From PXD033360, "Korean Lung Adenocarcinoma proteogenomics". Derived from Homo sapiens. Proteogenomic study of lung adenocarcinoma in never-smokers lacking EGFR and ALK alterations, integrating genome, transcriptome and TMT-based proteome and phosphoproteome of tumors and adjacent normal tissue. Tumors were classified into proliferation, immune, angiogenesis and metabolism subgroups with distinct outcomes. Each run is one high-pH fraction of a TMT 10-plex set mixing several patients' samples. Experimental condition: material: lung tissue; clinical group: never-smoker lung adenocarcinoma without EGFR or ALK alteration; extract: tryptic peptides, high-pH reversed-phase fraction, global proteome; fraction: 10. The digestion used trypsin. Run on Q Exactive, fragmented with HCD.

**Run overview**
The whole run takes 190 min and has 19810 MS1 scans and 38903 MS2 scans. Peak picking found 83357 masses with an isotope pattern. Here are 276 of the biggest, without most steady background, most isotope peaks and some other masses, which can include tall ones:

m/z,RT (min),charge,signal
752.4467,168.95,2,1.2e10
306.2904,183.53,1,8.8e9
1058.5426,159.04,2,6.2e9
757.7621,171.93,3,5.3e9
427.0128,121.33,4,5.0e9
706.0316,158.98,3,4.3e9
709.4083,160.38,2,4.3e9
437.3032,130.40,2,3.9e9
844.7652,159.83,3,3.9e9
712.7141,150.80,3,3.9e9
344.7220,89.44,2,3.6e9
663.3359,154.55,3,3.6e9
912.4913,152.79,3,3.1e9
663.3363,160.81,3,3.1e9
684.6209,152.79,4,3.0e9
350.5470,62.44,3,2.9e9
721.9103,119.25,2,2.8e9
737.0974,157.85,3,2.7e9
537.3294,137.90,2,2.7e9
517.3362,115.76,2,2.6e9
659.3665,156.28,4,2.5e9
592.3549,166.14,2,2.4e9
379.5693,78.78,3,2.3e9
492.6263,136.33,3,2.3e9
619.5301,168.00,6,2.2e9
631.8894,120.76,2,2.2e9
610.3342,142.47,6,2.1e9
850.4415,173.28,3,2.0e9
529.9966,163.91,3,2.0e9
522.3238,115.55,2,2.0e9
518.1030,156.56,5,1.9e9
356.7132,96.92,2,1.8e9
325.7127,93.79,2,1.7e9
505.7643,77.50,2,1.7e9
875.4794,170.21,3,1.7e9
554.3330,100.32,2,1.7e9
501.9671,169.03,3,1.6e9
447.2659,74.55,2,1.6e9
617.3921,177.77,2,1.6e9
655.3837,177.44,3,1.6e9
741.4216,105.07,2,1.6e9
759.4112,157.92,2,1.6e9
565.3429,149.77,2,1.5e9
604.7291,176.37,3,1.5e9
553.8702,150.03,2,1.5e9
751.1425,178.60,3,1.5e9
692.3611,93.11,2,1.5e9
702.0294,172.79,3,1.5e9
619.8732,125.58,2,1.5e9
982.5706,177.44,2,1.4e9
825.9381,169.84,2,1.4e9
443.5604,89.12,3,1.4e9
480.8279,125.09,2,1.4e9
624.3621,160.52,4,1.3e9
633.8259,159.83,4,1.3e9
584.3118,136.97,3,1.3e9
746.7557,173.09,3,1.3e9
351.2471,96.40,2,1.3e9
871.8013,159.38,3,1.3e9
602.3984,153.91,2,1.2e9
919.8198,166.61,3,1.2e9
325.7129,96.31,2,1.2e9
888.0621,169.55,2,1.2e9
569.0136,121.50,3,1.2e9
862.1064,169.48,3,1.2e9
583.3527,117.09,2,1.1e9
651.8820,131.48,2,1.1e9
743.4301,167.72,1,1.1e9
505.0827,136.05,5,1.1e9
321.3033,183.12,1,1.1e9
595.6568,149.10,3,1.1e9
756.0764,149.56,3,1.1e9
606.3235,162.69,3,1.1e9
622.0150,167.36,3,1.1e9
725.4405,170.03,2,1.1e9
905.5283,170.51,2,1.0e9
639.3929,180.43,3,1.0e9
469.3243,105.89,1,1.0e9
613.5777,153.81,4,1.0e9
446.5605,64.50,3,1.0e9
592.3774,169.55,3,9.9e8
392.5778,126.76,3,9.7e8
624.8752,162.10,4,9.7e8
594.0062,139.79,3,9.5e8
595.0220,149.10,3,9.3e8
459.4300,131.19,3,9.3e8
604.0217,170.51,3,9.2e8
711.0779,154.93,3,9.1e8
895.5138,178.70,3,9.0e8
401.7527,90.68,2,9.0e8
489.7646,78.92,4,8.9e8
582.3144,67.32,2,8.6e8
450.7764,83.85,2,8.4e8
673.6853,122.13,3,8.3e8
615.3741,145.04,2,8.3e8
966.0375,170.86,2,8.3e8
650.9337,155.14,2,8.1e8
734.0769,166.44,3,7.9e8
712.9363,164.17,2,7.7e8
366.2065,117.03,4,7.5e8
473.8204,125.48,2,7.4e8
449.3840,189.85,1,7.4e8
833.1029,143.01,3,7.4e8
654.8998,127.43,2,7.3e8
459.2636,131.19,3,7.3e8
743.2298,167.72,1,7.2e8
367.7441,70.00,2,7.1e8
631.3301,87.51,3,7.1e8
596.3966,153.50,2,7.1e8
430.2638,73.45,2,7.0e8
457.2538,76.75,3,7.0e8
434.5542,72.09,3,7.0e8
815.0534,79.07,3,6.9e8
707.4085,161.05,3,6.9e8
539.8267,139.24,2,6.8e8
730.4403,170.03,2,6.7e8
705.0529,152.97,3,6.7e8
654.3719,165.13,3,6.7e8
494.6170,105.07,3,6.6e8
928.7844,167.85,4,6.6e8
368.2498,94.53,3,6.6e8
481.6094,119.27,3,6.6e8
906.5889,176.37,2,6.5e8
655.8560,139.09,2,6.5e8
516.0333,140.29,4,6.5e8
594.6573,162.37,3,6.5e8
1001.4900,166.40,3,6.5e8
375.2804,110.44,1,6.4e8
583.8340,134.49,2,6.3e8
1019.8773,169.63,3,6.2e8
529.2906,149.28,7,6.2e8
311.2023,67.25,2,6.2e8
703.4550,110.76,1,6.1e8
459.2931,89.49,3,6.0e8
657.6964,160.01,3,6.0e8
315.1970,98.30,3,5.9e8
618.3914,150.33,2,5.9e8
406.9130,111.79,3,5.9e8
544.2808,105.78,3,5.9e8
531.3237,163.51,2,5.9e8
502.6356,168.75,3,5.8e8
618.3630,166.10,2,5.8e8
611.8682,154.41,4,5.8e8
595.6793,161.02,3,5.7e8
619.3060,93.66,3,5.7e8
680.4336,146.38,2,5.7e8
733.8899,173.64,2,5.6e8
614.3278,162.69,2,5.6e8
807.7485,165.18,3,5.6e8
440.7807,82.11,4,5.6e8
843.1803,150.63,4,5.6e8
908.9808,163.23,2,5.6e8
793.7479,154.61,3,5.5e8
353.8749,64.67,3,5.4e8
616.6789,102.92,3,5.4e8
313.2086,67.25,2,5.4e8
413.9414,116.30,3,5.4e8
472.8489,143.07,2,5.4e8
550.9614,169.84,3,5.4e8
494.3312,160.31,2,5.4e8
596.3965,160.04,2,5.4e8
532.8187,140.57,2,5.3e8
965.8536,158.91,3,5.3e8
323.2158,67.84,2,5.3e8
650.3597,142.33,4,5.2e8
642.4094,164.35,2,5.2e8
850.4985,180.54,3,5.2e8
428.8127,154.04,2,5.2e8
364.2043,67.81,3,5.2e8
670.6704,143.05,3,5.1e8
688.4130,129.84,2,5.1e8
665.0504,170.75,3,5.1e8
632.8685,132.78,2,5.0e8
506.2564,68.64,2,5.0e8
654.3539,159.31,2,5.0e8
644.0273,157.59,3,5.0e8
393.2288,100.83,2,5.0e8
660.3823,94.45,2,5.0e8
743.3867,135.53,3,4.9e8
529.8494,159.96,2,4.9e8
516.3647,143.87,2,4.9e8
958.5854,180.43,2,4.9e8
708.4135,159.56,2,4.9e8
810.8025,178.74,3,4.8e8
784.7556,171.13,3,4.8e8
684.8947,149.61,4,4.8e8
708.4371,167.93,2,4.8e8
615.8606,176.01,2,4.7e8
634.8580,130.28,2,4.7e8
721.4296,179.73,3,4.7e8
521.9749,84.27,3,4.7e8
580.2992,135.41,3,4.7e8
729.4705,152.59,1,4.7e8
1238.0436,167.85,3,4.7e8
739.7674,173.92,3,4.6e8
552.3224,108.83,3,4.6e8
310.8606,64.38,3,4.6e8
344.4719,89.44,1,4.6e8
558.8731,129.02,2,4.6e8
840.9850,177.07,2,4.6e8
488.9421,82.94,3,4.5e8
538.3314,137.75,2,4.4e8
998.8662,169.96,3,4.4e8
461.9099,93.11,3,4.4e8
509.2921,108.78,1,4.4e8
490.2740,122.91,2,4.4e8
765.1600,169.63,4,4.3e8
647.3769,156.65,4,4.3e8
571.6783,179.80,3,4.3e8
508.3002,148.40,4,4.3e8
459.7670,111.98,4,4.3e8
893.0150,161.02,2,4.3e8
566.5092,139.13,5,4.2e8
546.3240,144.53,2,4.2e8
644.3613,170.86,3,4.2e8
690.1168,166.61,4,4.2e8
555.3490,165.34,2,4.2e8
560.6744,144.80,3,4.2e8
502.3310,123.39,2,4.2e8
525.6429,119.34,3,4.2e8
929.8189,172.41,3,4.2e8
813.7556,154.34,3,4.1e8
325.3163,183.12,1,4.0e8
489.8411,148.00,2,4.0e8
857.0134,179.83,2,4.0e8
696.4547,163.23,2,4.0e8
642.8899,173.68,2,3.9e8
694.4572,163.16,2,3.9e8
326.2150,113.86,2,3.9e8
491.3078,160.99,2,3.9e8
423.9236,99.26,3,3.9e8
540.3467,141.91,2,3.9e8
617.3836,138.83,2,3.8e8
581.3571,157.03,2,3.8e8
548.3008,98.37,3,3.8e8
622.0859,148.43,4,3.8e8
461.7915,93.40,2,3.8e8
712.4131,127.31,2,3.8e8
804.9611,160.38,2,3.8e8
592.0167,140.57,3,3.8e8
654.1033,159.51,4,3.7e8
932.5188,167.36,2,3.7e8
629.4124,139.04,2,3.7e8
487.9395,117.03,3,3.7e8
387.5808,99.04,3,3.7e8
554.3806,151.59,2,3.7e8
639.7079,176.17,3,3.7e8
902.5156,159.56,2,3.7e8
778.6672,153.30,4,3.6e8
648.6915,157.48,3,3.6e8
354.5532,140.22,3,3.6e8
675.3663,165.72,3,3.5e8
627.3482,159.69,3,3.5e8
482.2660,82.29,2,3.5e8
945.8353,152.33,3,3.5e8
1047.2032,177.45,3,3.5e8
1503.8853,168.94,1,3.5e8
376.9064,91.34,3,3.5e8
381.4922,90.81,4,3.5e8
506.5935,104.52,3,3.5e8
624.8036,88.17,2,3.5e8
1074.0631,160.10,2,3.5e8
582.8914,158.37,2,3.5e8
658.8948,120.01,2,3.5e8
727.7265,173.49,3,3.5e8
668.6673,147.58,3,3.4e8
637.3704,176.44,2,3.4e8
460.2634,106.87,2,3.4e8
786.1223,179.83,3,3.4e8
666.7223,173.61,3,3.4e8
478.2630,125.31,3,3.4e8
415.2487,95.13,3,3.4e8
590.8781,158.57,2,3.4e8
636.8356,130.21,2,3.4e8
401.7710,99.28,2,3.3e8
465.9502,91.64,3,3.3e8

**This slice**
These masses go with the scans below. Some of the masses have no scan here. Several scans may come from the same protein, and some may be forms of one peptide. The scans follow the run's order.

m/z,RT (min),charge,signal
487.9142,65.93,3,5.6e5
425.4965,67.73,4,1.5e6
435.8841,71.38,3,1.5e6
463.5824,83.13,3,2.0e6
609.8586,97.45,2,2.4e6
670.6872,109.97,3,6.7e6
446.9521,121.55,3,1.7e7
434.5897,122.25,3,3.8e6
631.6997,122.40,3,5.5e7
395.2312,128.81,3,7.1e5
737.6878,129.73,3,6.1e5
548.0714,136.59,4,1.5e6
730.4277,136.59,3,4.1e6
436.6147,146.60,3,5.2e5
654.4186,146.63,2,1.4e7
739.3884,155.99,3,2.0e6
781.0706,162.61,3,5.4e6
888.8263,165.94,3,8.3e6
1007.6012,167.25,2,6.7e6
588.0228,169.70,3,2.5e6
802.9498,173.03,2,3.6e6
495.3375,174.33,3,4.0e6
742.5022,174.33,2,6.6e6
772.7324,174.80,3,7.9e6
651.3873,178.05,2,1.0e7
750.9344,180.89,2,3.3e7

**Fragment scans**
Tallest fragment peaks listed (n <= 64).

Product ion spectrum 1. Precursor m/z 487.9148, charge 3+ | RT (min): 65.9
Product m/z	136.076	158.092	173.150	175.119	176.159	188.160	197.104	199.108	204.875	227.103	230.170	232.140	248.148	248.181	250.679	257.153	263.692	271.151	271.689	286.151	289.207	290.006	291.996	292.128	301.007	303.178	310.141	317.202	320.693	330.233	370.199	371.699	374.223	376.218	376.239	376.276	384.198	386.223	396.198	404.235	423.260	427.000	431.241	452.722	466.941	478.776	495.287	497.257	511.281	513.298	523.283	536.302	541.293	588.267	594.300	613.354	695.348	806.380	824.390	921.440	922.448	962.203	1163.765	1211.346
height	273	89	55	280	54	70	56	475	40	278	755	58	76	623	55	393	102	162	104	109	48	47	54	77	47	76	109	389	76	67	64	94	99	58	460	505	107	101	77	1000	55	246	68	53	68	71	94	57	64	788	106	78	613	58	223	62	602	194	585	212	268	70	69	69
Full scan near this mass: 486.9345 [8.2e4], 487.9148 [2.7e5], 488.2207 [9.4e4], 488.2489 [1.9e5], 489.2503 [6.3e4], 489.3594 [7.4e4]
Peaks accounted for: {"imm(Y)": 136.076, "y1-NH3": 158.092, "y1": 175.119, "internal PE-CO": 199.108, "internal PE": 227.103, "tag ion": 230.170, "b3(2+)": 271.151, "y2-NH3": 286.151, "a1": 289.207, "internal YQ": 292.128, "y2": 303.178, "b1": 317.202, "a2": 376.239, "b5(2+)": 384.198, "b2-H2O": 386.223, "b2": 404.235, "y3": 431.241, "a3": 513.298, "b3-H2O": 523.283, "b3": 541.293, "y4": 594.300, "y5": 695.348, "y6-H2O": 806.380, "y6": 824.390, "y7": 921.440}
Peptide: (tmt)-SSHPETYQQR (prob. 0.99)
Protein: Adhesion G protein-coupled receptor F5 (ADGRF5, Q8IZF2)

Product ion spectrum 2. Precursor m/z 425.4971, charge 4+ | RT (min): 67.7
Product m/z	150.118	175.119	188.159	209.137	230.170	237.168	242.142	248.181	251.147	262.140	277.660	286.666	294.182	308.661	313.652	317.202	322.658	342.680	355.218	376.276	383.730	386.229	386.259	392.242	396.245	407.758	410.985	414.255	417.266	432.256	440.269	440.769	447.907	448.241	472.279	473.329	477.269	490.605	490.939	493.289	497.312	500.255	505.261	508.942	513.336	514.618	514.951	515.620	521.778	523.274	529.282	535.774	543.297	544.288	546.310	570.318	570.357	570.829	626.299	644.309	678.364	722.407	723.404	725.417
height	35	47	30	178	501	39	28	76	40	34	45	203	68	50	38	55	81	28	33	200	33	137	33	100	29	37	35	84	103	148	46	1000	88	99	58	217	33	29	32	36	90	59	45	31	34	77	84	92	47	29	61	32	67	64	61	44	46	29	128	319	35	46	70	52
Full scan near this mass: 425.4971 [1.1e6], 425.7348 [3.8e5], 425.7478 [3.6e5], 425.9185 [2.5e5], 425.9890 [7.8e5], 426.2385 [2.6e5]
Peaks accounted for: {"tag ion": 230.170, "y2(2+)": 237.168, "y1": 376.276, "y8(3+)": 386.229, "a2": 386.259, "b2-H2O": 396.245, "y5(2+)": 407.758, "b2": 414.255, "y6(2+)": 472.279, "y2": 473.329, "b7(2+)": 500.255, "b8(2+)": 535.774, "b3": 543.297, "y10-NH3(2+)": 678.364}
Peptide: (tmt)-PSEGRENARPK(tmt) (prob. 0.99)
Protein: Isoform 2 of NADH dehydrogenase [ubiquinone] flavoprotein 3, mitochondrial (NDUFV3, P56181-2)

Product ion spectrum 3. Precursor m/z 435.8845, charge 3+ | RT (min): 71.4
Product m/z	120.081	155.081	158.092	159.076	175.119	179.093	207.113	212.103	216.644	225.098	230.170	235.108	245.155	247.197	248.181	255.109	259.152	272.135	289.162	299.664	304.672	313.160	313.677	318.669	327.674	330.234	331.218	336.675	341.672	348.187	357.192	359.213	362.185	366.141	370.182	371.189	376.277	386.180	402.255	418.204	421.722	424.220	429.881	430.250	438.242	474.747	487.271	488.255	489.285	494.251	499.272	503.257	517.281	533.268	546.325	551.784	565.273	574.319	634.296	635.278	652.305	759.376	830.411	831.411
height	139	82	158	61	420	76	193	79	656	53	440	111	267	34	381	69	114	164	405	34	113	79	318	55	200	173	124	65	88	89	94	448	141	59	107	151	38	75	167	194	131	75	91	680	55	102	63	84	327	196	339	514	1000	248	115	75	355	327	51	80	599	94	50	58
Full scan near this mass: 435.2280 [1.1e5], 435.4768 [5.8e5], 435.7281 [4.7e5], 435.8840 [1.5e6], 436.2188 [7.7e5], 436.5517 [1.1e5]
Peaks accounted for: {"imm(F)": 120.081, "y1-NH3": 158.092, "internal AS": 159.076, "y1": 175.119, "internal SF-CO": 207.113, "internal SH": 225.098, "tag ion": 230.170, "internal SF": 235.108, "y2-NH3": 272.135, "y2": 289.162, "b4-H2O(2+)": 318.669, "b4(2+)": 327.674, "a1": 331.218, "b1": 359.213, "b5-H2O(2+)": 362.185, "b5(2+)": 371.189, "y6-H2O(2+)": 386.180, "a2": 402.255, "y3": 418.204, "precursor-H2O(3+)": 429.881, "b2": 430.250, "a3": 489.285, "b3-H2O": 499.272, "b3": 517.281, "y4": 565.273, "y5-H2O": 634.296, "y5-NH3": 635.278, "y5": 652.305}
Peptide: (tmt)-EASHSFENR (prob. 0.99)
Protein: Isoform 2 of NADH dehydrogenase [ubiquinone] flavoprotein 3, mitochondrial (NDUFV3, P56181-2)

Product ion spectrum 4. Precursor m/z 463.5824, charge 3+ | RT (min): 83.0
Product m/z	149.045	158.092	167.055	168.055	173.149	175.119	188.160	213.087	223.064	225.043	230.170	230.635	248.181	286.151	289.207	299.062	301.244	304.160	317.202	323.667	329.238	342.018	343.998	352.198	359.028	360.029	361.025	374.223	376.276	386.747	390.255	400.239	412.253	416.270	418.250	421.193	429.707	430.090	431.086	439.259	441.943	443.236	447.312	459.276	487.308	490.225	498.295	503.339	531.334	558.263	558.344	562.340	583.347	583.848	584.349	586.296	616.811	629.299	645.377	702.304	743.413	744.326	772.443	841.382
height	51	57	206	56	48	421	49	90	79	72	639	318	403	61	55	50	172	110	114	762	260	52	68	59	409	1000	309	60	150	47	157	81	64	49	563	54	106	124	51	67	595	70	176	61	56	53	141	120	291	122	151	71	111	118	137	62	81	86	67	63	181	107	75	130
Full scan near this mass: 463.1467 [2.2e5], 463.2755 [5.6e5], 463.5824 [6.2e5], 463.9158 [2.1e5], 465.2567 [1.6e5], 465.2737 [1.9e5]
Peaks accounted for: {"y1-NH3": 158.092, "y1": 175.119, "tag ion": 230.170, "y3(2+)": 230.635, "y2-H2O": 286.151, "a1": 289.207, "y2": 304.160, "b1": 317.202, "y5(2+)": 323.667, "a2": 390.255, "b2-H2O": 400.239, "b2": 418.250, "y7-NH3(2+)": 421.193, "y7(2+)": 429.707, "y3-NH3": 443.236, "a3": 503.339, "b3": 531.334, "y4-NH3": 558.263, "y5-NH3": 629.299, "b5": 743.413, "y6-NH3": 744.326, "y7-NH3": 841.382}
Peptide: (tmt)-STLPDADRER (prob. 0.99)
Protein: Alpha-actinin-4 (ACTN4, O43707)

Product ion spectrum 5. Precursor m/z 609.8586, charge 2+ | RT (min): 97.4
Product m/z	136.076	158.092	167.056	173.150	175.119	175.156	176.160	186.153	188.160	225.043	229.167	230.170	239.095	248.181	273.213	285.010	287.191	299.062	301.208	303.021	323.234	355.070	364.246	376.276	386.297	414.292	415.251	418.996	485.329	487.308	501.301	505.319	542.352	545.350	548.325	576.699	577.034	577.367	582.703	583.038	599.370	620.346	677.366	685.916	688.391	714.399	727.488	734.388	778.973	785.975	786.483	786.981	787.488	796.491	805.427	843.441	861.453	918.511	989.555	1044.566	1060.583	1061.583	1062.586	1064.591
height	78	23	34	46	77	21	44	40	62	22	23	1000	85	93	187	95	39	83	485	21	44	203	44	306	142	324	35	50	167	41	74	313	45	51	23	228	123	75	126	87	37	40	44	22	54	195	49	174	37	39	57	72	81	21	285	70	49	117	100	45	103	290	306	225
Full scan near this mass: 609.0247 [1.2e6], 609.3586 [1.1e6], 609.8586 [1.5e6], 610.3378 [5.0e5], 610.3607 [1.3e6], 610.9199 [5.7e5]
Peaks accounted for: {"tag ion": 230.170, "a1": 273.213, "b1": 301.208, "y1": 376.276, "a2": 386.297, "b2": 414.292, "b3": 485.329, "y2-H2O": 487.308, "y2": 505.319, "b4": 542.352, "b5": 599.370, "y3": 620.346, "y4": 677.366, "b6": 714.399, "y5": 734.388, "y6": 805.427, "b7": 843.441, "y7": 918.511}
Peptide: (tmt)-AIAGGDEK(tmt) (prob. 0.99)
Protein: Sharpin (SHARPIN, Q9H0F6)

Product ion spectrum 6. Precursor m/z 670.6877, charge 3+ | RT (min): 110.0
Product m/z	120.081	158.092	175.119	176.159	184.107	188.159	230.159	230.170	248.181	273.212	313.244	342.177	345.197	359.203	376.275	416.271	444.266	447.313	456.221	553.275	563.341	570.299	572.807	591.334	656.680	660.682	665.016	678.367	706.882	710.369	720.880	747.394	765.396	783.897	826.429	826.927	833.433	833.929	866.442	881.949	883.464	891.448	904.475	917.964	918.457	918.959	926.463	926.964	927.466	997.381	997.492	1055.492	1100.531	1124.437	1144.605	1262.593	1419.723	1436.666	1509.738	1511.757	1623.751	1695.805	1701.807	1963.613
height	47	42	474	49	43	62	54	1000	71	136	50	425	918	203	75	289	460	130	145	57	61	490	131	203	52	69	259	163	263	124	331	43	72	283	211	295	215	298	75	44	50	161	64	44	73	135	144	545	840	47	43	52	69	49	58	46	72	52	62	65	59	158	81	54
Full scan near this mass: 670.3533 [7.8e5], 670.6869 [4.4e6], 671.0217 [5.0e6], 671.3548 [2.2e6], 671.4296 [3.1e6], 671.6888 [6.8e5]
Peaks accounted for: {"imm(F)": 120.081, "y1-NH3": 158.092, "y1": 175.119, "tag ion": 230.170, "y3-NH3": 342.177, "b1": 345.197, "y3": 359.203, "a2": 416.271, "b2": 444.266, "y4-NH3": 456.221, "y5-NH3": 553.275, "a3": 563.341, "y5": 570.299, "y8(2+)": 572.807, "b3": 591.334, "precursor-NH3(3+)": 665.016, "b4": 678.367, "y11(2+)": 710.369, "b9(2+)": 720.880, "b5-H2O": 747.394, "b5": 765.396, "y12(2+)": 783.897, "b11(2+)": 826.429, "b11(2+) M+1": 826.927, "y13(2+)": 833.433, "y13(2+) M+1": 833.929, "b6": 866.442, "y8": 1144.605, "y11": 1419.723}
Peptide: (tmt)-DVFSSTGC(cam)K(tmt)PNPSR (prob. 0.99)
Protein: Thromboxane-A synthase (TBXAS1, P24557)

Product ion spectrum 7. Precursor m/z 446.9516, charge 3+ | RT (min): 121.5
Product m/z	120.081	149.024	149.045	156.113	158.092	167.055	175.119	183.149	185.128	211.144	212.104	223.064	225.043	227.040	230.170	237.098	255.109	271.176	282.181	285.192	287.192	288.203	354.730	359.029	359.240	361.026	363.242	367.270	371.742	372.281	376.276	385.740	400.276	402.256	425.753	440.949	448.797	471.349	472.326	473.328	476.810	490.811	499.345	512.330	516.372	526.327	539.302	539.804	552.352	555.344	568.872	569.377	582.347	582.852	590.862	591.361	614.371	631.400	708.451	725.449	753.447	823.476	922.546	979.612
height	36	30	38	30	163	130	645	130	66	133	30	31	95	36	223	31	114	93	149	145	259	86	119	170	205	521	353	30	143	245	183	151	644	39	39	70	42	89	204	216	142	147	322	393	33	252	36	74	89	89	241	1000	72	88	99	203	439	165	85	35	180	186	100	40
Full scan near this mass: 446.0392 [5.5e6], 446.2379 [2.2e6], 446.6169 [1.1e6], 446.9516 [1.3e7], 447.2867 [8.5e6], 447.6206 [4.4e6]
Peaks accounted for: {"y1-NH3": 158.092, "y1": 175.119, "internal PL-CO": 183.149, "internal LA": 185.128, "internal PL": 211.144, "tag ion": 230.170, "y2-NH3": 271.176, "internal PLA": 282.181, "y5(2+)": 285.192, "b1": 287.192, "y2": 288.203, "y6-NH3(2+)": 354.730, "y3": 359.240, "y6(2+)": 363.242, "a2": 372.281, "b5(2+)": 385.740, "b2": 400.276, "b6-NH3(2+)": 425.753, "precursor-H2O(3+)": 440.949, "a3": 471.349, "y4": 472.326, "b7(2+)": 490.811, "b3": 499.345, "b8(2+)": 526.327, "y5-NH3": 552.352, "y5": 569.377, "b4": 614.371, "y6-NH3": 708.451, "b5-NH3": 753.447, "y7-NH3": 823.476, "y8-NH3": 922.546}
Peptide: (tmt)-GLVDRPLALR (prob. 0.99)
Protein: Epiplakin (EPPK1, P58107)

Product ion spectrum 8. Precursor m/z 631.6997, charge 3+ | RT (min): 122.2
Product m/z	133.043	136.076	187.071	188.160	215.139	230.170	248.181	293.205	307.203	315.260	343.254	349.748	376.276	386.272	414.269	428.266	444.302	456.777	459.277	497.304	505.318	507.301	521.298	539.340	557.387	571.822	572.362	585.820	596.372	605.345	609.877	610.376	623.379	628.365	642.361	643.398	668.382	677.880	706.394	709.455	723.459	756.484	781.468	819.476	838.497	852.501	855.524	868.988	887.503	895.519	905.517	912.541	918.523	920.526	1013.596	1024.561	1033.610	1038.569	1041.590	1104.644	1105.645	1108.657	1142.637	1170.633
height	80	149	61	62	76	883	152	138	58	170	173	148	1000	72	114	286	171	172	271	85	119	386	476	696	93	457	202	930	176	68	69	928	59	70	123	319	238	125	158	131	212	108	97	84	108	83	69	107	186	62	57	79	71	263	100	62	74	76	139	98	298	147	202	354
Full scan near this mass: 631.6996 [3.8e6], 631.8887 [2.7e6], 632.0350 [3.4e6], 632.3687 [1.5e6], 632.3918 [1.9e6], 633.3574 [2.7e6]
Peaks accounted for: {"imm(Y)": 136.076, "internal EG": 187.071, "tag ion": 230.170, "b3(2+)": 307.203, "y1": 376.276, "b1": 386.272, "b5(2+)": 428.266, "b6(2+)": 456.777, "b2-NH3": 497.304, "b7(2+)": 521.298, "y2": 539.340, "b8(2+)": 585.820, "b3-NH3": 596.372, "y3": 610.376, "b9(2+)": 642.361, "b10(2+)": 677.880, "b4-NH3": 709.455, "y4": 723.459, "b5-NH3": 838.497, "y5": 852.501, "b5": 855.524, "b6-NH3": 895.519, "b6": 912.541, "a7": 1013.596, "b7-NH3": 1024.561, "y7": 1038.569, "b7": 1041.590, "a8": 1142.637, "b8": 1170.633}
Peptide: (tmt)-RQVLEGEEIAYK(tmt) (prob. 0.99)
Protein: Lamin-B2 (LMNB2, Q03252)

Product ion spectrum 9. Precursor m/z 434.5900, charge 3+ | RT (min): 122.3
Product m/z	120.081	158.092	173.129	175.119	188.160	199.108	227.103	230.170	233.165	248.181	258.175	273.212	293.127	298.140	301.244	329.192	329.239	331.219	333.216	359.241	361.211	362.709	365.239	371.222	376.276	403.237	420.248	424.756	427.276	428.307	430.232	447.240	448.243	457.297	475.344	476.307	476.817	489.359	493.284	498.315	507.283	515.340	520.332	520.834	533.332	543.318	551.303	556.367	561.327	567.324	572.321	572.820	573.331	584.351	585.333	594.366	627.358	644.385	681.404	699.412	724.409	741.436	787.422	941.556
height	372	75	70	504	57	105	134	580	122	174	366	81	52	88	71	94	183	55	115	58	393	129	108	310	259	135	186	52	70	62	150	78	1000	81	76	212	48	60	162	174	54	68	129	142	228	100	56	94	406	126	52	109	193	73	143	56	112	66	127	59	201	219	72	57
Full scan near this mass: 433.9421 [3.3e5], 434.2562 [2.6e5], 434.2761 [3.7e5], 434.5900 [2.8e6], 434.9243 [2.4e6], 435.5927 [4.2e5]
Peaks accounted for: {"y1-NH3": 158.092, "y1": 175.119, "internal PE-CO": 199.108, "internal PE": 227.103, "tag ion": 230.170, "y4(2+)": 258.175, "internal PEA": 298.140, "y2": 331.219, "a1": 333.216, "b1": 361.211, "y6-NH3(2+)": 362.709, "y6(2+)": 371.222, "a2": 420.248, "y3-NH3": 427.276, "b2-H2O": 430.232, "b2": 448.243, "y4-NH3": 498.315, "y4": 515.340, "a3": 533.332, "b3-H2O": 543.318, "b3": 561.327, "internal PEALR": 567.324, "y5-NH3": 627.358, "y5": 644.385, "y6-NH3": 724.409, "y6": 741.436, "b5": 787.422, "y8": 941.556}
Peptide: (tmt)-MSIPEALRR (prob. 0.99)
Protein: Epiplakin (EPPK1, P58107)

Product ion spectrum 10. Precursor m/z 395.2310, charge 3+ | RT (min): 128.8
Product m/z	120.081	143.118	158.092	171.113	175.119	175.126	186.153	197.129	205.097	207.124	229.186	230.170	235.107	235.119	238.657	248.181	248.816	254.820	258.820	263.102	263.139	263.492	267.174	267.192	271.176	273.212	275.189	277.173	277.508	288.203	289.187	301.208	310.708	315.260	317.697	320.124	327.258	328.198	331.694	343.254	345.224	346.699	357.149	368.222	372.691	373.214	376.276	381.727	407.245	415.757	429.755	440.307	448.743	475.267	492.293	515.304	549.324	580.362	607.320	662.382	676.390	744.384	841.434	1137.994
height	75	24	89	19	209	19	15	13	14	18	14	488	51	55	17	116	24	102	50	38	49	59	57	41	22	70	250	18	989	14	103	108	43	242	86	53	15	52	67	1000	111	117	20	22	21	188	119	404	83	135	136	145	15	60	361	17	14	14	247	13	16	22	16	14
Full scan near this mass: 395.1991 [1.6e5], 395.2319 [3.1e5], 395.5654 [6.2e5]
Peaks accounted for: {"imm(F)": 120.081, "internal GL-CO": 143.118, "y1-NH3": 158.092, "internal GL": 171.113, "y1": 175.119, "internal FG": 205.097, "internal PH-CO": 207.124, "tag ion": 230.170, "internal DF-CO": 235.107, "internal PH": 235.119, "internal DF": 263.102, "y2-NH3": 271.176, "y2": 288.203, "b3(2+)": 289.187, "a1": 315.260, "internal DFG": 320.124, "y3-NH3": 328.198, "b1": 343.254, "y3": 345.224, "b4(2+)": 346.699, "y6(2+)": 372.691, "b2": 440.307, "b6(2+)": 448.743, "y4-NH3": 475.267, "y4": 492.293, "y5": 607.320, "y6": 744.384, "y7": 841.434}
Peptide: (tmt)-IPHDFGLR (prob. 0.99)
Protein: Poly [ADP-ribose] polymerase 2 (PARP2, Q9UGN5)

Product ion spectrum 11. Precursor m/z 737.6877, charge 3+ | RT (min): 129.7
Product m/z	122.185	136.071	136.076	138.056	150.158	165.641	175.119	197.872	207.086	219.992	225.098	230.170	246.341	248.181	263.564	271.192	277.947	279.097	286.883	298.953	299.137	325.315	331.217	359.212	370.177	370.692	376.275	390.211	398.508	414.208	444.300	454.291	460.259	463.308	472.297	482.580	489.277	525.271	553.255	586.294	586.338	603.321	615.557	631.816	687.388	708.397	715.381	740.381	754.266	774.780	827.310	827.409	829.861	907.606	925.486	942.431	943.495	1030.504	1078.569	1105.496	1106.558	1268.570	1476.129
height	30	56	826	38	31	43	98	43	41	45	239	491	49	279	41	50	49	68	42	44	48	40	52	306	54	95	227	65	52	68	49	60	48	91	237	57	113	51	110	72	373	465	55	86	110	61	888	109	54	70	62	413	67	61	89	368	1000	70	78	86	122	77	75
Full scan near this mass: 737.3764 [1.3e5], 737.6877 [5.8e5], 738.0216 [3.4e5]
Peaks accounted for: {"imm(Y)": 136.076, "y1": 175.119, "internal SH-H2O": 207.086, "internal SH": 225.098, "tag ion": 230.170, "internal DY": 279.097, "a1": 331.217, "b1": 359.212, "y6(2+)": 370.692, "y3": 390.211, "y7(2+)": 414.208, "a2": 444.300, "b2-H2O": 454.291, "b2": 472.297, "y4": 489.277, "y9(2+)": 553.255, "y5-NH3": 586.294, "b3": 586.338, "y5": 603.321, "a4": 687.388, "b4": 715.381, "y6": 740.381, "y7": 827.409, "b6-H2O": 925.486, "y8": 942.431, "b6": 943.495, "y9": 1105.496, "b7": 1106.558, "y10": 1268.570}
Peptide: (tmt)-ELNELDYYDSHNVNTR (prob. 0.99)
Protein: Alpha-actinin-4 (ACTN4, O43707)

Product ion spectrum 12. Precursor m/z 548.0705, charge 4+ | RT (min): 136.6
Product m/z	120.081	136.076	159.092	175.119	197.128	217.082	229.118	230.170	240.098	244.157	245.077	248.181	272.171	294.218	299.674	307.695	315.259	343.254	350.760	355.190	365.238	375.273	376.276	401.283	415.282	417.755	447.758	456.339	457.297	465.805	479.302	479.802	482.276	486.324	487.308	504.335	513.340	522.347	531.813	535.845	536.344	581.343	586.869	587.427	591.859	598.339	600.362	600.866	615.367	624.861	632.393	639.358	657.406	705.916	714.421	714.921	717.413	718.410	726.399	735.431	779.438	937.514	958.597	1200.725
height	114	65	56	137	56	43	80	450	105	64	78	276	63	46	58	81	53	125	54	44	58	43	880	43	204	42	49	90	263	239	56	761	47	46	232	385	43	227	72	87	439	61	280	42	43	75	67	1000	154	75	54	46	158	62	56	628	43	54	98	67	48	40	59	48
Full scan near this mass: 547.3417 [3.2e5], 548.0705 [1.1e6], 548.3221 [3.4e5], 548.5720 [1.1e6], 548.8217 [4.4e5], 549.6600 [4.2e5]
Peaks accounted for: {"internal DE-CO": 217.082, "internal LD": 229.118, "tag ion": 230.170, "y2-NH3(2+)": 244.157, "internal DE": 245.077, "b1(2+)": 294.218, "b2(2+)": 350.760, "y1": 376.276, "b3(2+)": 415.282, "b4(2+)": 479.802, "y2-H2O": 486.324, "y2-NH3": 487.308, "y2": 504.335, "b5(2+)": 536.344, "b1": 587.427, "b6-H2O(2+)": 591.859, "b6(2+)": 600.866, "y3-NH3": 615.367, "y3": 632.393, "b7(2+)": 657.406, "b8-H2O(2+)": 705.916, "b8(2+)": 714.921, "b9(2+)": 779.438, "b4": 958.597, "b6": 1200.725}
Peptide: (tmt)-K(tmt)LEELELDEQQK(tmt) (prob. 0.99)
Protein: Dual specificity mitogen-activated protein kinase kinase 2 (MAP2K2, P36507)

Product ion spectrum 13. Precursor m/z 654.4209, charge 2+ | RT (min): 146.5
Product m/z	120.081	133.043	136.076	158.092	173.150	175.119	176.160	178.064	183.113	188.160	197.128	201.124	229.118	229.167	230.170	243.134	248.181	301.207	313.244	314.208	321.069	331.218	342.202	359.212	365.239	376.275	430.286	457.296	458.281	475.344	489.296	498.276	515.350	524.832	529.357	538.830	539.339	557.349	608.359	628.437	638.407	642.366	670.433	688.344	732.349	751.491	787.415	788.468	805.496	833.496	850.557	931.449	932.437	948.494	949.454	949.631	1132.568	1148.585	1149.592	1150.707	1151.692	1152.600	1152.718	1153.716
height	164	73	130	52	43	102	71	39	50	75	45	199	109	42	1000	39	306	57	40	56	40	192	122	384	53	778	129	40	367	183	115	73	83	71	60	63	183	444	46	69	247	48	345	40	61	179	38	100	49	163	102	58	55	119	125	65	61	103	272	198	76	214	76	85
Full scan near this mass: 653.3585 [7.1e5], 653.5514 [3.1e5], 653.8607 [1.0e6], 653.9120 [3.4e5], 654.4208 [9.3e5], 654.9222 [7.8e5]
Peaks accounted for: {"imm(Y)": 136.076, "tag ion": 230.170, "a1": 331.218, "b1": 359.212, "y1": 376.275, "a2": 430.286, "b2": 458.281, "y2": 475.344, "a3": 529.357, "b3-H2O": 539.339, "b3": 557.349, "y3": 638.407, "b4": 670.433, "y4": 751.491, "a5": 805.496, "b5": 833.496, "y5": 850.557, "y6": 949.631}
Peptide: (tmt)-EVVLYVK(tmt) (prob. 0.99)
Protein: eIF5-mimic protein 1 (BZW2, Q9Y6E2)

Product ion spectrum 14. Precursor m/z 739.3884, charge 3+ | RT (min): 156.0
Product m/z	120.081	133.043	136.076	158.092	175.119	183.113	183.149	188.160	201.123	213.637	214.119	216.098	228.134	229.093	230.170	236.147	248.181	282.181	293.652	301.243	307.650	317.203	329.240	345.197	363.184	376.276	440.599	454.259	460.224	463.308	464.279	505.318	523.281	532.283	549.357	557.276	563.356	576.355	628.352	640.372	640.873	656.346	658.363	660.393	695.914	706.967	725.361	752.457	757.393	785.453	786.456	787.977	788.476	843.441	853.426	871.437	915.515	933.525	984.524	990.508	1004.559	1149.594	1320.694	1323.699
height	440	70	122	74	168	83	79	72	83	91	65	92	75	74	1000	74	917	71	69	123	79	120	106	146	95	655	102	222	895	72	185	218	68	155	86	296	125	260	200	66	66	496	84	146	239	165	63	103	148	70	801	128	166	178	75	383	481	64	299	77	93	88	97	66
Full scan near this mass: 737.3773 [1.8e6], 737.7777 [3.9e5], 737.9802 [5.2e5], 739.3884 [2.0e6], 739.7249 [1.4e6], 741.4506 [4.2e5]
Peaks accounted for: {"imm(F)": 120.081, "internal VT-H2O": 183.113, "internal VT": 201.123, "internal TN": 216.098, "internal NL": 228.134, "internal NN": 229.093, "tag ion": 230.170, "a1": 317.203, "b1": 345.197, "y1": 376.276, "b2": 460.224, "y2": 505.318, "b3": 557.276, "y3": 576.355, "a4": 628.352, "b4": 656.346, "b5": 757.393, "y5": 786.456, "a6": 843.441, "b6-H2O": 853.426, "b6": 871.437, "y6-H2O": 915.515, "y6": 933.525, "b7": 984.524, "y7": 1004.559}
Peptide: (tmt)-DDPVTNLNNAFE(-h2o)VAEK(tmt) (prob. 0.90)
Protein: Alpha-actinin-4 (ACTN4, O43707)

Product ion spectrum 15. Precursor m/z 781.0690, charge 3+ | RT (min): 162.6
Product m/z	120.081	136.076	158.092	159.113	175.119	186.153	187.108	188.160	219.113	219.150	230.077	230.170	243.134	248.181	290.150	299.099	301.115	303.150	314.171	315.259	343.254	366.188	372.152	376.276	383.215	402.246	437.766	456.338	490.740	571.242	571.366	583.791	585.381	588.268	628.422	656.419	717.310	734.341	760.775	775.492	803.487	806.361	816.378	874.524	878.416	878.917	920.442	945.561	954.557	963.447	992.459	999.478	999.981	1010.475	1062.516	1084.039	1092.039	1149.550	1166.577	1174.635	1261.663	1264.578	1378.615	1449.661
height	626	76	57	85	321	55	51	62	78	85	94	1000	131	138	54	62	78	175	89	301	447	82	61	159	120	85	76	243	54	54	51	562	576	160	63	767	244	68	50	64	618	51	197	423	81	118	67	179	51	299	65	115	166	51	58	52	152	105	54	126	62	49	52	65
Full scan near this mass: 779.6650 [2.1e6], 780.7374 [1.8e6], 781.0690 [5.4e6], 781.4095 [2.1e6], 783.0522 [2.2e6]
Peaks accounted for: {"imm(F)": 120.081, "y1-NH3": 158.092, "internal SV-CO": 159.113, "y1": 175.119, "internal SV": 187.108, "internal AF": 219.113, "internal ND": 230.077, "tag ion": 230.170, "internal LE": 243.134, "internal AFA": 290.150, "internal AND": 301.115, "y4(2+)": 303.150, "internal LEA": 314.171, "a1": 315.259, "b1": 343.254, "internal AAND": 372.152, "b2": 456.338, "y7(2+)": 490.740, "y9(2+)": 583.791, "b3": 585.381, "y4-NH3": 588.268, "a4": 628.422, "b4": 656.419, "y5-NH3": 717.310, "y5": 734.341, "a5": 775.492, "b5": 803.487, "y6-NH3": 816.378, "b6": 874.524, "y15(2+)": 878.416, "y15(2+) M+1": 878.917, "b7": 945.561, "y7-NH3": 963.447, "y17(2+)": 999.478, "y17(2+) M+1": 999.981, "y8-NH3": 1062.516, "y9-NH3": 1149.550, "y9": 1166.577, "b9": 1174.635, "b10": 1261.663, "y10-NH3": 1264.578, "y11-NH3": 1378.615, "y12-NH3": 1449.661}
Peptide: (tmt)-ILEAFAANDSVFVENC(cam)RR picked at isotope +1 (prob. 0.99)
Protein: Phosphatidylinositol 3,4,5-trisphosphate-dependent Rac exchanger 1 protein (PREX1, Q8TCU6)

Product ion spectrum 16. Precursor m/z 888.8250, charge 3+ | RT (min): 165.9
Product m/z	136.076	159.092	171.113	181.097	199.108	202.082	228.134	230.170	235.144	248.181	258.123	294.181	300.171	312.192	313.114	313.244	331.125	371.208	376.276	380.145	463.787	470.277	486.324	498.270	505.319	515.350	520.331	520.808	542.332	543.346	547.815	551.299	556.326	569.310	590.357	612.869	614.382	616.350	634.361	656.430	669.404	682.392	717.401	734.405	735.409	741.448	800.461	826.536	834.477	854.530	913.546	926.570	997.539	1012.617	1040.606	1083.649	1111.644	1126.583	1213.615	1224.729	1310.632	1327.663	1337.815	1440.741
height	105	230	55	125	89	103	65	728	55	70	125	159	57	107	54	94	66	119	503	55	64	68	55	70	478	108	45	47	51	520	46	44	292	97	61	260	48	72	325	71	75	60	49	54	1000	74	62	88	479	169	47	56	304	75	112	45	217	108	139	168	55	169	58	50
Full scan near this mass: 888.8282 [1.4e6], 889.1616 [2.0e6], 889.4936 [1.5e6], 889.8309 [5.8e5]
Peaks accounted for: {"imm(Y)": 136.076, "imm(W)": 159.092, "internal PT-CO": 171.113, "internal PT-H2O": 181.097, "internal PT": 199.108, "internal NS": 202.082, "internal LN": 228.134, "tag ion": 230.170, "internal WA": 258.123, "internal LW": 300.171, "b4-NH3(2+)": 312.192, "internal NSE-H2O": 313.114, "internal NSE": 331.125, "internal LWA": 371.208, "y1": 376.276, "internal SEY": 380.145, "internal QK(tmt)": 486.324, "internal PTLW": 498.270, "y2": 505.319, "a3": 515.350, "b7(2+)": 520.808, "b3": 543.346, "b8-NH3(2+)": 547.815, "b8(2+)": 556.326, "internal PTLWA": 569.310, "b9(2+)": 612.869, "y3-H2O": 616.350, "y3": 634.361, "b10(2+)": 669.404, "internal PTLWAL": 682.392, "y4-H2O": 717.401, "y4": 735.409, "b5": 741.448, "a6": 826.536, "y5": 834.477, "b6": 854.530, "y6": 997.539, "a7": 1012.617, "b7": 1040.606, "a8": 1083.649, "b8": 1111.644, "y7": 1126.583, "y8": 1213.615, "b9": 1224.729, "y9-NH3": 1310.632, "y9": 1327.663, "b10": 1337.815, "y10": 1440.741}
Peptide: GQK(tmt)PTLWALLNSEYVTEEK(tmt) (prob. 0.99)
Protein: Epiplakin (EPPK1, P58107)

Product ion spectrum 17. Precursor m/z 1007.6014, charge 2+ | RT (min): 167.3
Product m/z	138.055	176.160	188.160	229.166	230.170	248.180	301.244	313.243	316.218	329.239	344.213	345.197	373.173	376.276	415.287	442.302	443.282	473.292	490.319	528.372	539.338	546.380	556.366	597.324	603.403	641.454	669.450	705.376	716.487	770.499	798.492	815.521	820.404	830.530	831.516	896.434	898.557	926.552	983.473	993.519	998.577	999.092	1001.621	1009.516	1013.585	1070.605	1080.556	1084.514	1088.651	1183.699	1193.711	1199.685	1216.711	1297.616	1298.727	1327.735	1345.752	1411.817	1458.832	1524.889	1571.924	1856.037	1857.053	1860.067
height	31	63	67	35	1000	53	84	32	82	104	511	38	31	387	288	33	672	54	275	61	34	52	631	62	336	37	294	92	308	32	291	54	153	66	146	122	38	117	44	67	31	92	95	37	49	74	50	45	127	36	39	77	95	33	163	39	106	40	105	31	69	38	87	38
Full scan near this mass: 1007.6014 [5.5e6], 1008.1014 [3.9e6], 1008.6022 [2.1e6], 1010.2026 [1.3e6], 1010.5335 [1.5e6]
Peaks accounted for: {"tag ion": 230.170, "a1": 316.218, "b1": 344.213, "internal SGID": 373.173, "y1": 376.276, "a2": 415.287, "b2": 443.282, "y2-NH3": 473.292, "y2": 490.319, "a3": 528.372, "b3-NH3": 539.338, "b3": 556.366, "y3": 603.403, "a4": 641.454, "b4": 669.450, "y4": 716.487, "a5": 770.499, "b5": 798.492, "y5": 831.516, "a6": 898.557, "b6": 926.552, "precursor-NH3(2+)": 999.092, "y7": 1001.621, "b7": 1013.585, "b8": 1070.605, "y8": 1088.651, "b9": 1183.699, "y9-NH3": 1199.685, "y9": 1216.711, "b10": 1298.727, "y10-H2O": 1327.735, "y10": 1345.752, "y11": 1458.832, "b12": 1524.889, "y12": 1571.924}
Peptide: (tmt)-NVLLEQSGIDILNK(tmt) (prob. 0.99)
Protein: F-actin-uncapping protein LRRC16A (CARMIL1, Q5VZK9)

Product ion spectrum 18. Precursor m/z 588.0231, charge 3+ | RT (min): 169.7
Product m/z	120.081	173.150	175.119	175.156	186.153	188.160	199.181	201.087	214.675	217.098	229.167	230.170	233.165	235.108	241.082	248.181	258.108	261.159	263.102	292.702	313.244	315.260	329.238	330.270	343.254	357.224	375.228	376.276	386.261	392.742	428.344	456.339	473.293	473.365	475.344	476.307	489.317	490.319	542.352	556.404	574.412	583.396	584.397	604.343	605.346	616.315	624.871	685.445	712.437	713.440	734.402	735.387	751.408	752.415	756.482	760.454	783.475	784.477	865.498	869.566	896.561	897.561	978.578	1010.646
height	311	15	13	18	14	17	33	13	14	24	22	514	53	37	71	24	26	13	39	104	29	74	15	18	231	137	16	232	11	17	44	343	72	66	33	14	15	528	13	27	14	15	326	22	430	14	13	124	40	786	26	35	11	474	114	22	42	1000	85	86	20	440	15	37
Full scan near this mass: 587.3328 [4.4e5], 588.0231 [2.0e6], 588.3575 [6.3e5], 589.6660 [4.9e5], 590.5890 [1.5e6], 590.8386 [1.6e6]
Peaks accounted for: {"imm(F)": 120.081, "internal EA": 201.087, "tag ion": 230.170, "internal IF-CO": 233.165, "internal FD-CO": 235.108, "internal QE": 258.108, "internal IF": 261.159, "internal FD": 263.102, "a1": 315.260, "b1": 343.254, "y1": 376.276, "a2": 428.344, "b2": 456.339, "y2-NH3": 473.293, "y2": 490.319, "a3": 556.404, "b3": 584.397, "y3": 605.346, "a4": 685.445, "b4": 713.440, "y4-H2O": 734.402, "y4-NH3": 735.387, "y4": 752.415, "a5": 756.482, "b5": 784.477, "y5": 865.498, "a6": 869.566, "b6": 897.561, "y6": 978.578, "b7": 1010.646}
Peptide: (tmt)-LIQEALIFDNK(tmt) (prob. 0.99)
Protein: Alpha-actinin-4 (ACTN4, O43707) (or a close relative)

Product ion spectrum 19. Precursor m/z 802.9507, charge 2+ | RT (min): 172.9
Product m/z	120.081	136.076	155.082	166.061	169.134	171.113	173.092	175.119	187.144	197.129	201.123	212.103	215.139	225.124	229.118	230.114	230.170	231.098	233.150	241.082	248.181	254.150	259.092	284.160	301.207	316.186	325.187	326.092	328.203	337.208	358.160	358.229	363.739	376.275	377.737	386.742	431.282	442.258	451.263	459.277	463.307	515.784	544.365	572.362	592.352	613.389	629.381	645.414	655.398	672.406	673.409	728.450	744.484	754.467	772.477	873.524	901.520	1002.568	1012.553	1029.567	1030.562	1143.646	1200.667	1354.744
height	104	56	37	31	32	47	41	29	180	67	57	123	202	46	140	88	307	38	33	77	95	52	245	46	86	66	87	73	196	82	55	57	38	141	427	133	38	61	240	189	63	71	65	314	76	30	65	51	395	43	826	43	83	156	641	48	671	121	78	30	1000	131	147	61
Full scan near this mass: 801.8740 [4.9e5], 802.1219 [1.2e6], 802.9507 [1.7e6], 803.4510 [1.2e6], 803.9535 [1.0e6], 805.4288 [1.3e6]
Peaks accounted for: {"internal AT-H2O": 155.082, "internal LG": 171.113, "internal AT": 173.092, "internal TV": 201.123, "internal GAT-H2O": 212.103, "y2-H2O": 215.139, "internal VE": 229.118, "internal GAT": 230.114, "tag ion": 230.170, "internal EE-CO": 231.098, "y2": 233.150, "internal EE-H2O": 241.082, "internal EE": 259.092, "b1": 301.207, "y3-H2O": 316.186, "internal VEE": 358.160, "b2": 358.229, "a3": 431.282, "b3": 459.277, "a4": 544.365, "b4": 572.362, "a5": 645.414, "b5-H2O": 655.398, "b5": 673.409, "a6": 744.484, "b6-H2O": 754.467, "b6": 772.477, "a7": 873.524, "b7": 901.520, "a8": 1002.568, "b8-H2O": 1012.553, "b8": 1030.562, "b9": 1143.646, "b10": 1200.667, "b12-H2O": 1354.744}
Peptide: (tmt)-AGTLTVEELGATLT (prob. 0.99)
Protein: Epiplakin (EPPK1, P58107)

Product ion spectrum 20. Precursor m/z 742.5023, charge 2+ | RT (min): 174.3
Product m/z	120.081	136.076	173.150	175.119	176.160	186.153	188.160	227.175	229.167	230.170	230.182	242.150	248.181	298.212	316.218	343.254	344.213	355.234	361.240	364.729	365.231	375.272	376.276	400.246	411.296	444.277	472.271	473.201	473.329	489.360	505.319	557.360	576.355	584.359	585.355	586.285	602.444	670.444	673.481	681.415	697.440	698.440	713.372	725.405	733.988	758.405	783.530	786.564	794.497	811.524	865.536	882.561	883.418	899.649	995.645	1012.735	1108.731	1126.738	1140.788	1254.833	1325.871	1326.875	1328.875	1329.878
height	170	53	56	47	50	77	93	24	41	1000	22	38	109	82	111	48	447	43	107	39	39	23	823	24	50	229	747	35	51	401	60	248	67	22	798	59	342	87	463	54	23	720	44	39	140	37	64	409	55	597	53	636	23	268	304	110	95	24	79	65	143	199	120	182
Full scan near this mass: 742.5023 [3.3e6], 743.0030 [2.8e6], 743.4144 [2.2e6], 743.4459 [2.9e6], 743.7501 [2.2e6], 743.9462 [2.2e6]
Peaks accounted for: {"internal LL": 227.175, "tag ion": 230.170, "internal QL": 242.150, "internal LLA": 298.212, "a1": 316.218, "b1": 344.213, "internal QLL": 355.234, "y1": 376.276, "internal LLLA": 411.296, "a2": 444.277, "b2": 472.271, "y2": 489.360, "a3": 557.360, "b3": 585.355, "y3": 602.444, "a4": 670.444, "y4": 673.481, "b4-NH3": 681.415, "b4": 698.440, "precursor-NH3(2+)": 733.988, "a5": 783.530, "y5": 786.564, "b5-NH3": 794.497, "b5": 811.524, "b6-NH3": 865.536, "b6": 882.561, "y6": 899.649, "b7": 995.645, "y7": 1012.735, "b8": 1108.731, "y8": 1140.788}
Peptide: (tmt)-NQLLLALLK(tmt) (prob. 0.99)
Protein: Phosphatidylinositol 3,4,5-trisphosphate-dependent Rac exchanger 1 protein (PREX1, Q8TCU6)

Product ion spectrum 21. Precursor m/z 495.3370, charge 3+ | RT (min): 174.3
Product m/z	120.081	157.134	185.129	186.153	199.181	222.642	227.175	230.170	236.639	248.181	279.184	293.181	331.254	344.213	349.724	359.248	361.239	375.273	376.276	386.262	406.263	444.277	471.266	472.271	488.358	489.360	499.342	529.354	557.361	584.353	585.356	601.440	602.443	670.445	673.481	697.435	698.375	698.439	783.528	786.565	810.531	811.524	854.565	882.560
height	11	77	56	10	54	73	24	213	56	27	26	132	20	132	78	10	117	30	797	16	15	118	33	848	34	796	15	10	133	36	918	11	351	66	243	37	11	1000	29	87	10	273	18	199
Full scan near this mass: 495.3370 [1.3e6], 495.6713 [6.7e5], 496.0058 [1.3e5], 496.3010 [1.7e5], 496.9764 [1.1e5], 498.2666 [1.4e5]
Same neutral mass as scan 20, in a different charge state and at about the same time. Shared peaks include scan 20's b4, b5, b6, y1, y2, y3, y4 and y5.
Peaks accounted for: {"internal LA-CO": 157.134, "internal LA": 185.129, "internal LL-CO": 199.181, "internal LL": 227.175, "tag ion": 230.170, "b1": 344.213, "y1-NH3": 359.248, "y1": 376.276, "a2": 444.277, "b2": 472.271, "y2": 489.360, "a3": 557.361, "b3": 585.356, "y3": 602.443, "a4": 670.445, "y4": 673.481, "b4": 698.439, "a5": 783.528, "y5": 786.565, "b5": 811.524, "a6": 854.565, "b6": 882.560}
Peptide: (tmt)-NQLLLALLK(tmt) (prob. 0.99)
Protein: Phosphatidylinositol 3,4,5-trisphosphate-dependent Rac exchanger 1 protein (PREX1, Q8TCU6)

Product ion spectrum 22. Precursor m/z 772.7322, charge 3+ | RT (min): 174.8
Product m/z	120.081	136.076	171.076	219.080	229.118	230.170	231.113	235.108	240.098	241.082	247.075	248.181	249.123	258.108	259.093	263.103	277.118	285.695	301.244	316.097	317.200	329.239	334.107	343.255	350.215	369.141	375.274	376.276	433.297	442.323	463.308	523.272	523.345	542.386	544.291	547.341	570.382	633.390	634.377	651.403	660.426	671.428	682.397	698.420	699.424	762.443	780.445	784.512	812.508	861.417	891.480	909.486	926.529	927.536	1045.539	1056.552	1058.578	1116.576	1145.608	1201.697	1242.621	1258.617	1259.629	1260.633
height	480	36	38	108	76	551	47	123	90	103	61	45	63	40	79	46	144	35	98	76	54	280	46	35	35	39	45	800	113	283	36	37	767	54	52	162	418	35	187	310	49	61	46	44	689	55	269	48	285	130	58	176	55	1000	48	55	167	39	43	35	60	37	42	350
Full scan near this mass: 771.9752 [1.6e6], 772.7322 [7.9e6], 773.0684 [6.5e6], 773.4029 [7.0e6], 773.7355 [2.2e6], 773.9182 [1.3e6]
Peaks accounted for: {"imm(F)": 120.081, "internal MS": 219.080, "internal LD": 229.118, "tag ion": 230.170, "internal DF-CO": 235.108, "internal QE-H2O": 240.098, "internal EE-H2O": 241.082, "internal DM": 247.075, "internal FE-CO": 249.123, "internal QE": 258.108, "internal EE": 259.093, "internal DF": 263.103, "internal FE": 277.118, "a1": 301.244, "internal DMS-H2O": 316.097, "b1": 329.239, "internal DMS": 334.107, "y1": 376.276, "b2": 442.323, "y2": 523.345, "a3": 542.386, "b3": 570.382, "y3-H2O": 633.390, "y3-NH3": 634.377, "y3": 651.403, "a4": 671.428, "b4-NH3": 682.397, "b4": 699.424, "y4": 780.445, "a5": 784.512, "b5": 812.508, "y5-H2O": 891.480, "y5": 909.486, "b6": 927.536, "y6": 1056.552, "b7": 1058.578, "b8": 1145.608, "b9-H2O": 1242.621, "y8": 1258.617, "y8 M+1": 1259.629, "b9": 1260.633}
Peptide: (tmt)-VLQELDMSDFEEQFK(tmt) (prob. 0.99)
Protein: Formin-like protein 1 (FMNL1, O95466)

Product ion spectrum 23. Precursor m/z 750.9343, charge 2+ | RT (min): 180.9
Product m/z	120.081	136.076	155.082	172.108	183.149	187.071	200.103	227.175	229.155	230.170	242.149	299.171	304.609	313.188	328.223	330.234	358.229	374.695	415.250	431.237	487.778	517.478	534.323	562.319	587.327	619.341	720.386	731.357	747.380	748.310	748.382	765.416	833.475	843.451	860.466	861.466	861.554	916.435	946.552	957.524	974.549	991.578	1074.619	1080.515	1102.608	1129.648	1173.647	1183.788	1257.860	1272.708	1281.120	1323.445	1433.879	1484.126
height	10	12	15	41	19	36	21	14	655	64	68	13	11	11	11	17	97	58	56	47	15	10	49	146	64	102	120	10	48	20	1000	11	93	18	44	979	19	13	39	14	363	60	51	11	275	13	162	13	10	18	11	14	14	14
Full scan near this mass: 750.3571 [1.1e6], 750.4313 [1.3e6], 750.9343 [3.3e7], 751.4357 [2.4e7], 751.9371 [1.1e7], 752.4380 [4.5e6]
Peaks accounted for: {"imm(F)": 120.081, "internal QA-CO": 172.108, "internal GE": 187.071, "internal QA": 200.103, "internal LL": 227.175, "y2": 229.155, "tag ion": 230.170, "internal LQ": 242.149, "internal QAV": 299.171, "internal LQA": 313.188, "y3": 328.223, "a1": 330.234, "b1": 358.229, "b2": 415.250, "a3": 534.323, "b3": 562.319, "b4": 619.341, "a5": 720.386, "b5-NH3": 731.357, "b5": 748.382, "a6": 833.475, "b6-H2O": 843.451, "b6": 861.466, "a7": 946.552, "b7-NH3": 957.524, "b7": 974.549, "a8": 1074.619, "b8": 1102.608, "b9": 1173.647, "b10": 1272.708}
Peptide: (tmt)-QGFGELLQAVPL (prob. 0.99)
Protein: DNA repair nuclease/redox regulator APEX1 (APEX1, P27695)

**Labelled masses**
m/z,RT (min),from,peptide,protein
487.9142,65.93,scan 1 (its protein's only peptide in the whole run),(tmt)-SSHPETYQQR,ADGRF5 (rests on one peptide)
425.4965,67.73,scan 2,(tmt)-PSEGRENARPK(tmt),NDUFV3
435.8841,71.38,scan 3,(tmt)-EASHSFENR,NDUFV3
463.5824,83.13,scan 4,(tmt)-STLPDADRER,ACTN4
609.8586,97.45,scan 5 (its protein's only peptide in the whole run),(tmt)-AIAGGDEK(tmt),SHARPIN (rests on one peptide)
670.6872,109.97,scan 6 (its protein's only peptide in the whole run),(tmt)-DVFSSTGC(cam)K(tmt)PNPSR,TBXAS1 (rests on one peptide)
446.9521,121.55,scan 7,(tmt)-GLVDRPLALR,EPPK1
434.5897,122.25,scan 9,(tmt)-MSIPEALRR,EPPK1
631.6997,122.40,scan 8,(tmt)-RQVLEGEEIAYK(tmt),LMNB2
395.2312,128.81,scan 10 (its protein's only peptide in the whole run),(tmt)-IPHDFGLR,PARP2 (rests on one peptide)
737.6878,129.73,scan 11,(tmt)-ELNELDYYDSHNVNTR,ACTN4
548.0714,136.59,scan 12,(tmt)-K(tmt)LEELELDEQQK(tmt),MAP2K2
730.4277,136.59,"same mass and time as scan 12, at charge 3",(tmt)-K(tmt)LEELELDEQQK(tmt),MAP2K2
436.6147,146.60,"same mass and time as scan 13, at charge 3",(tmt)-EVVLYVK(tmt),BZW2
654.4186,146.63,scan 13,(tmt)-EVVLYVK(tmt),BZW2
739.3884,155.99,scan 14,(tmt)-DDPVTNLNNAFE(-h2o)VAEK(tmt),ACTN4
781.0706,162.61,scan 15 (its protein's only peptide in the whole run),(tmt)-ILEAFAANDSVFVENC(cam)RR picked at isotope +1,PREX1 (rests on one peptide)
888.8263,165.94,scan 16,GQK(tmt)PTLWALLNSEYVTEEK(tmt),EPPK1
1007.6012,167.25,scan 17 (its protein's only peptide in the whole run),(tmt)-NVLLEQSGIDILNK(tmt),CARMIL1 (rests on one peptide)
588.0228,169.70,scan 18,(tmt)-LIQEALIFDNK(tmt),ACTN4 (or a close relative)
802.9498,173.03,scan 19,(tmt)-AGTLTVEELGATLT,EPPK1
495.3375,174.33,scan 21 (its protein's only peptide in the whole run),(tmt)-NQLLLALLK(tmt),PREX1 (rests on one peptide)
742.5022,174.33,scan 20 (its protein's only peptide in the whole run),(tmt)-NQLLLALLK(tmt),PREX1 (rests on one peptide)
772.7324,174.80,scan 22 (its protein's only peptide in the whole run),(tmt)-VLQELDMSDFEEQFK(tmt),FMNL1 (rests on one peptide)
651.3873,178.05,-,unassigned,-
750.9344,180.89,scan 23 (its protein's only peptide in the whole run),(tmt)-QGFGELLQAVPL,APEX1 (rests on one peptide)

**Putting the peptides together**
- Scans 2 and 3: 2 peptides of Isoform 2 of NADH dehydrogenase [ubiquinone] flavoprotein 3, mitochondrial (NDUFV3, P56181-2). These scans cover residues 189-197 and 236-246 of its 473 residues.
- Scans 4, 11, 14 and 18: 4 peptides of Alpha-actinin-4 (ACTN4, O43707). These scans cover residues 218-233, 479-494, 575-584 and 713-723 of its 911 residues. 1 of the peptides could also come from a close relative.
- Scans 7, 9, 16 and 19: 4 peptides of Epiplakin (EPPK1, P58107). These scans cover residues 384-393, 1585-1593, 2117-2135 and 2477-2490 of its 5088 residues.
- Scans 15, 20 and 21: 2 peptides of Phosphatidylinositol 3,4,5-trisphosphate-dependent Rac exchanger 1 protein (PREX1, Q8TCU6). These scans cover residues 886-903 and 1305-1313 of its 1659 residues.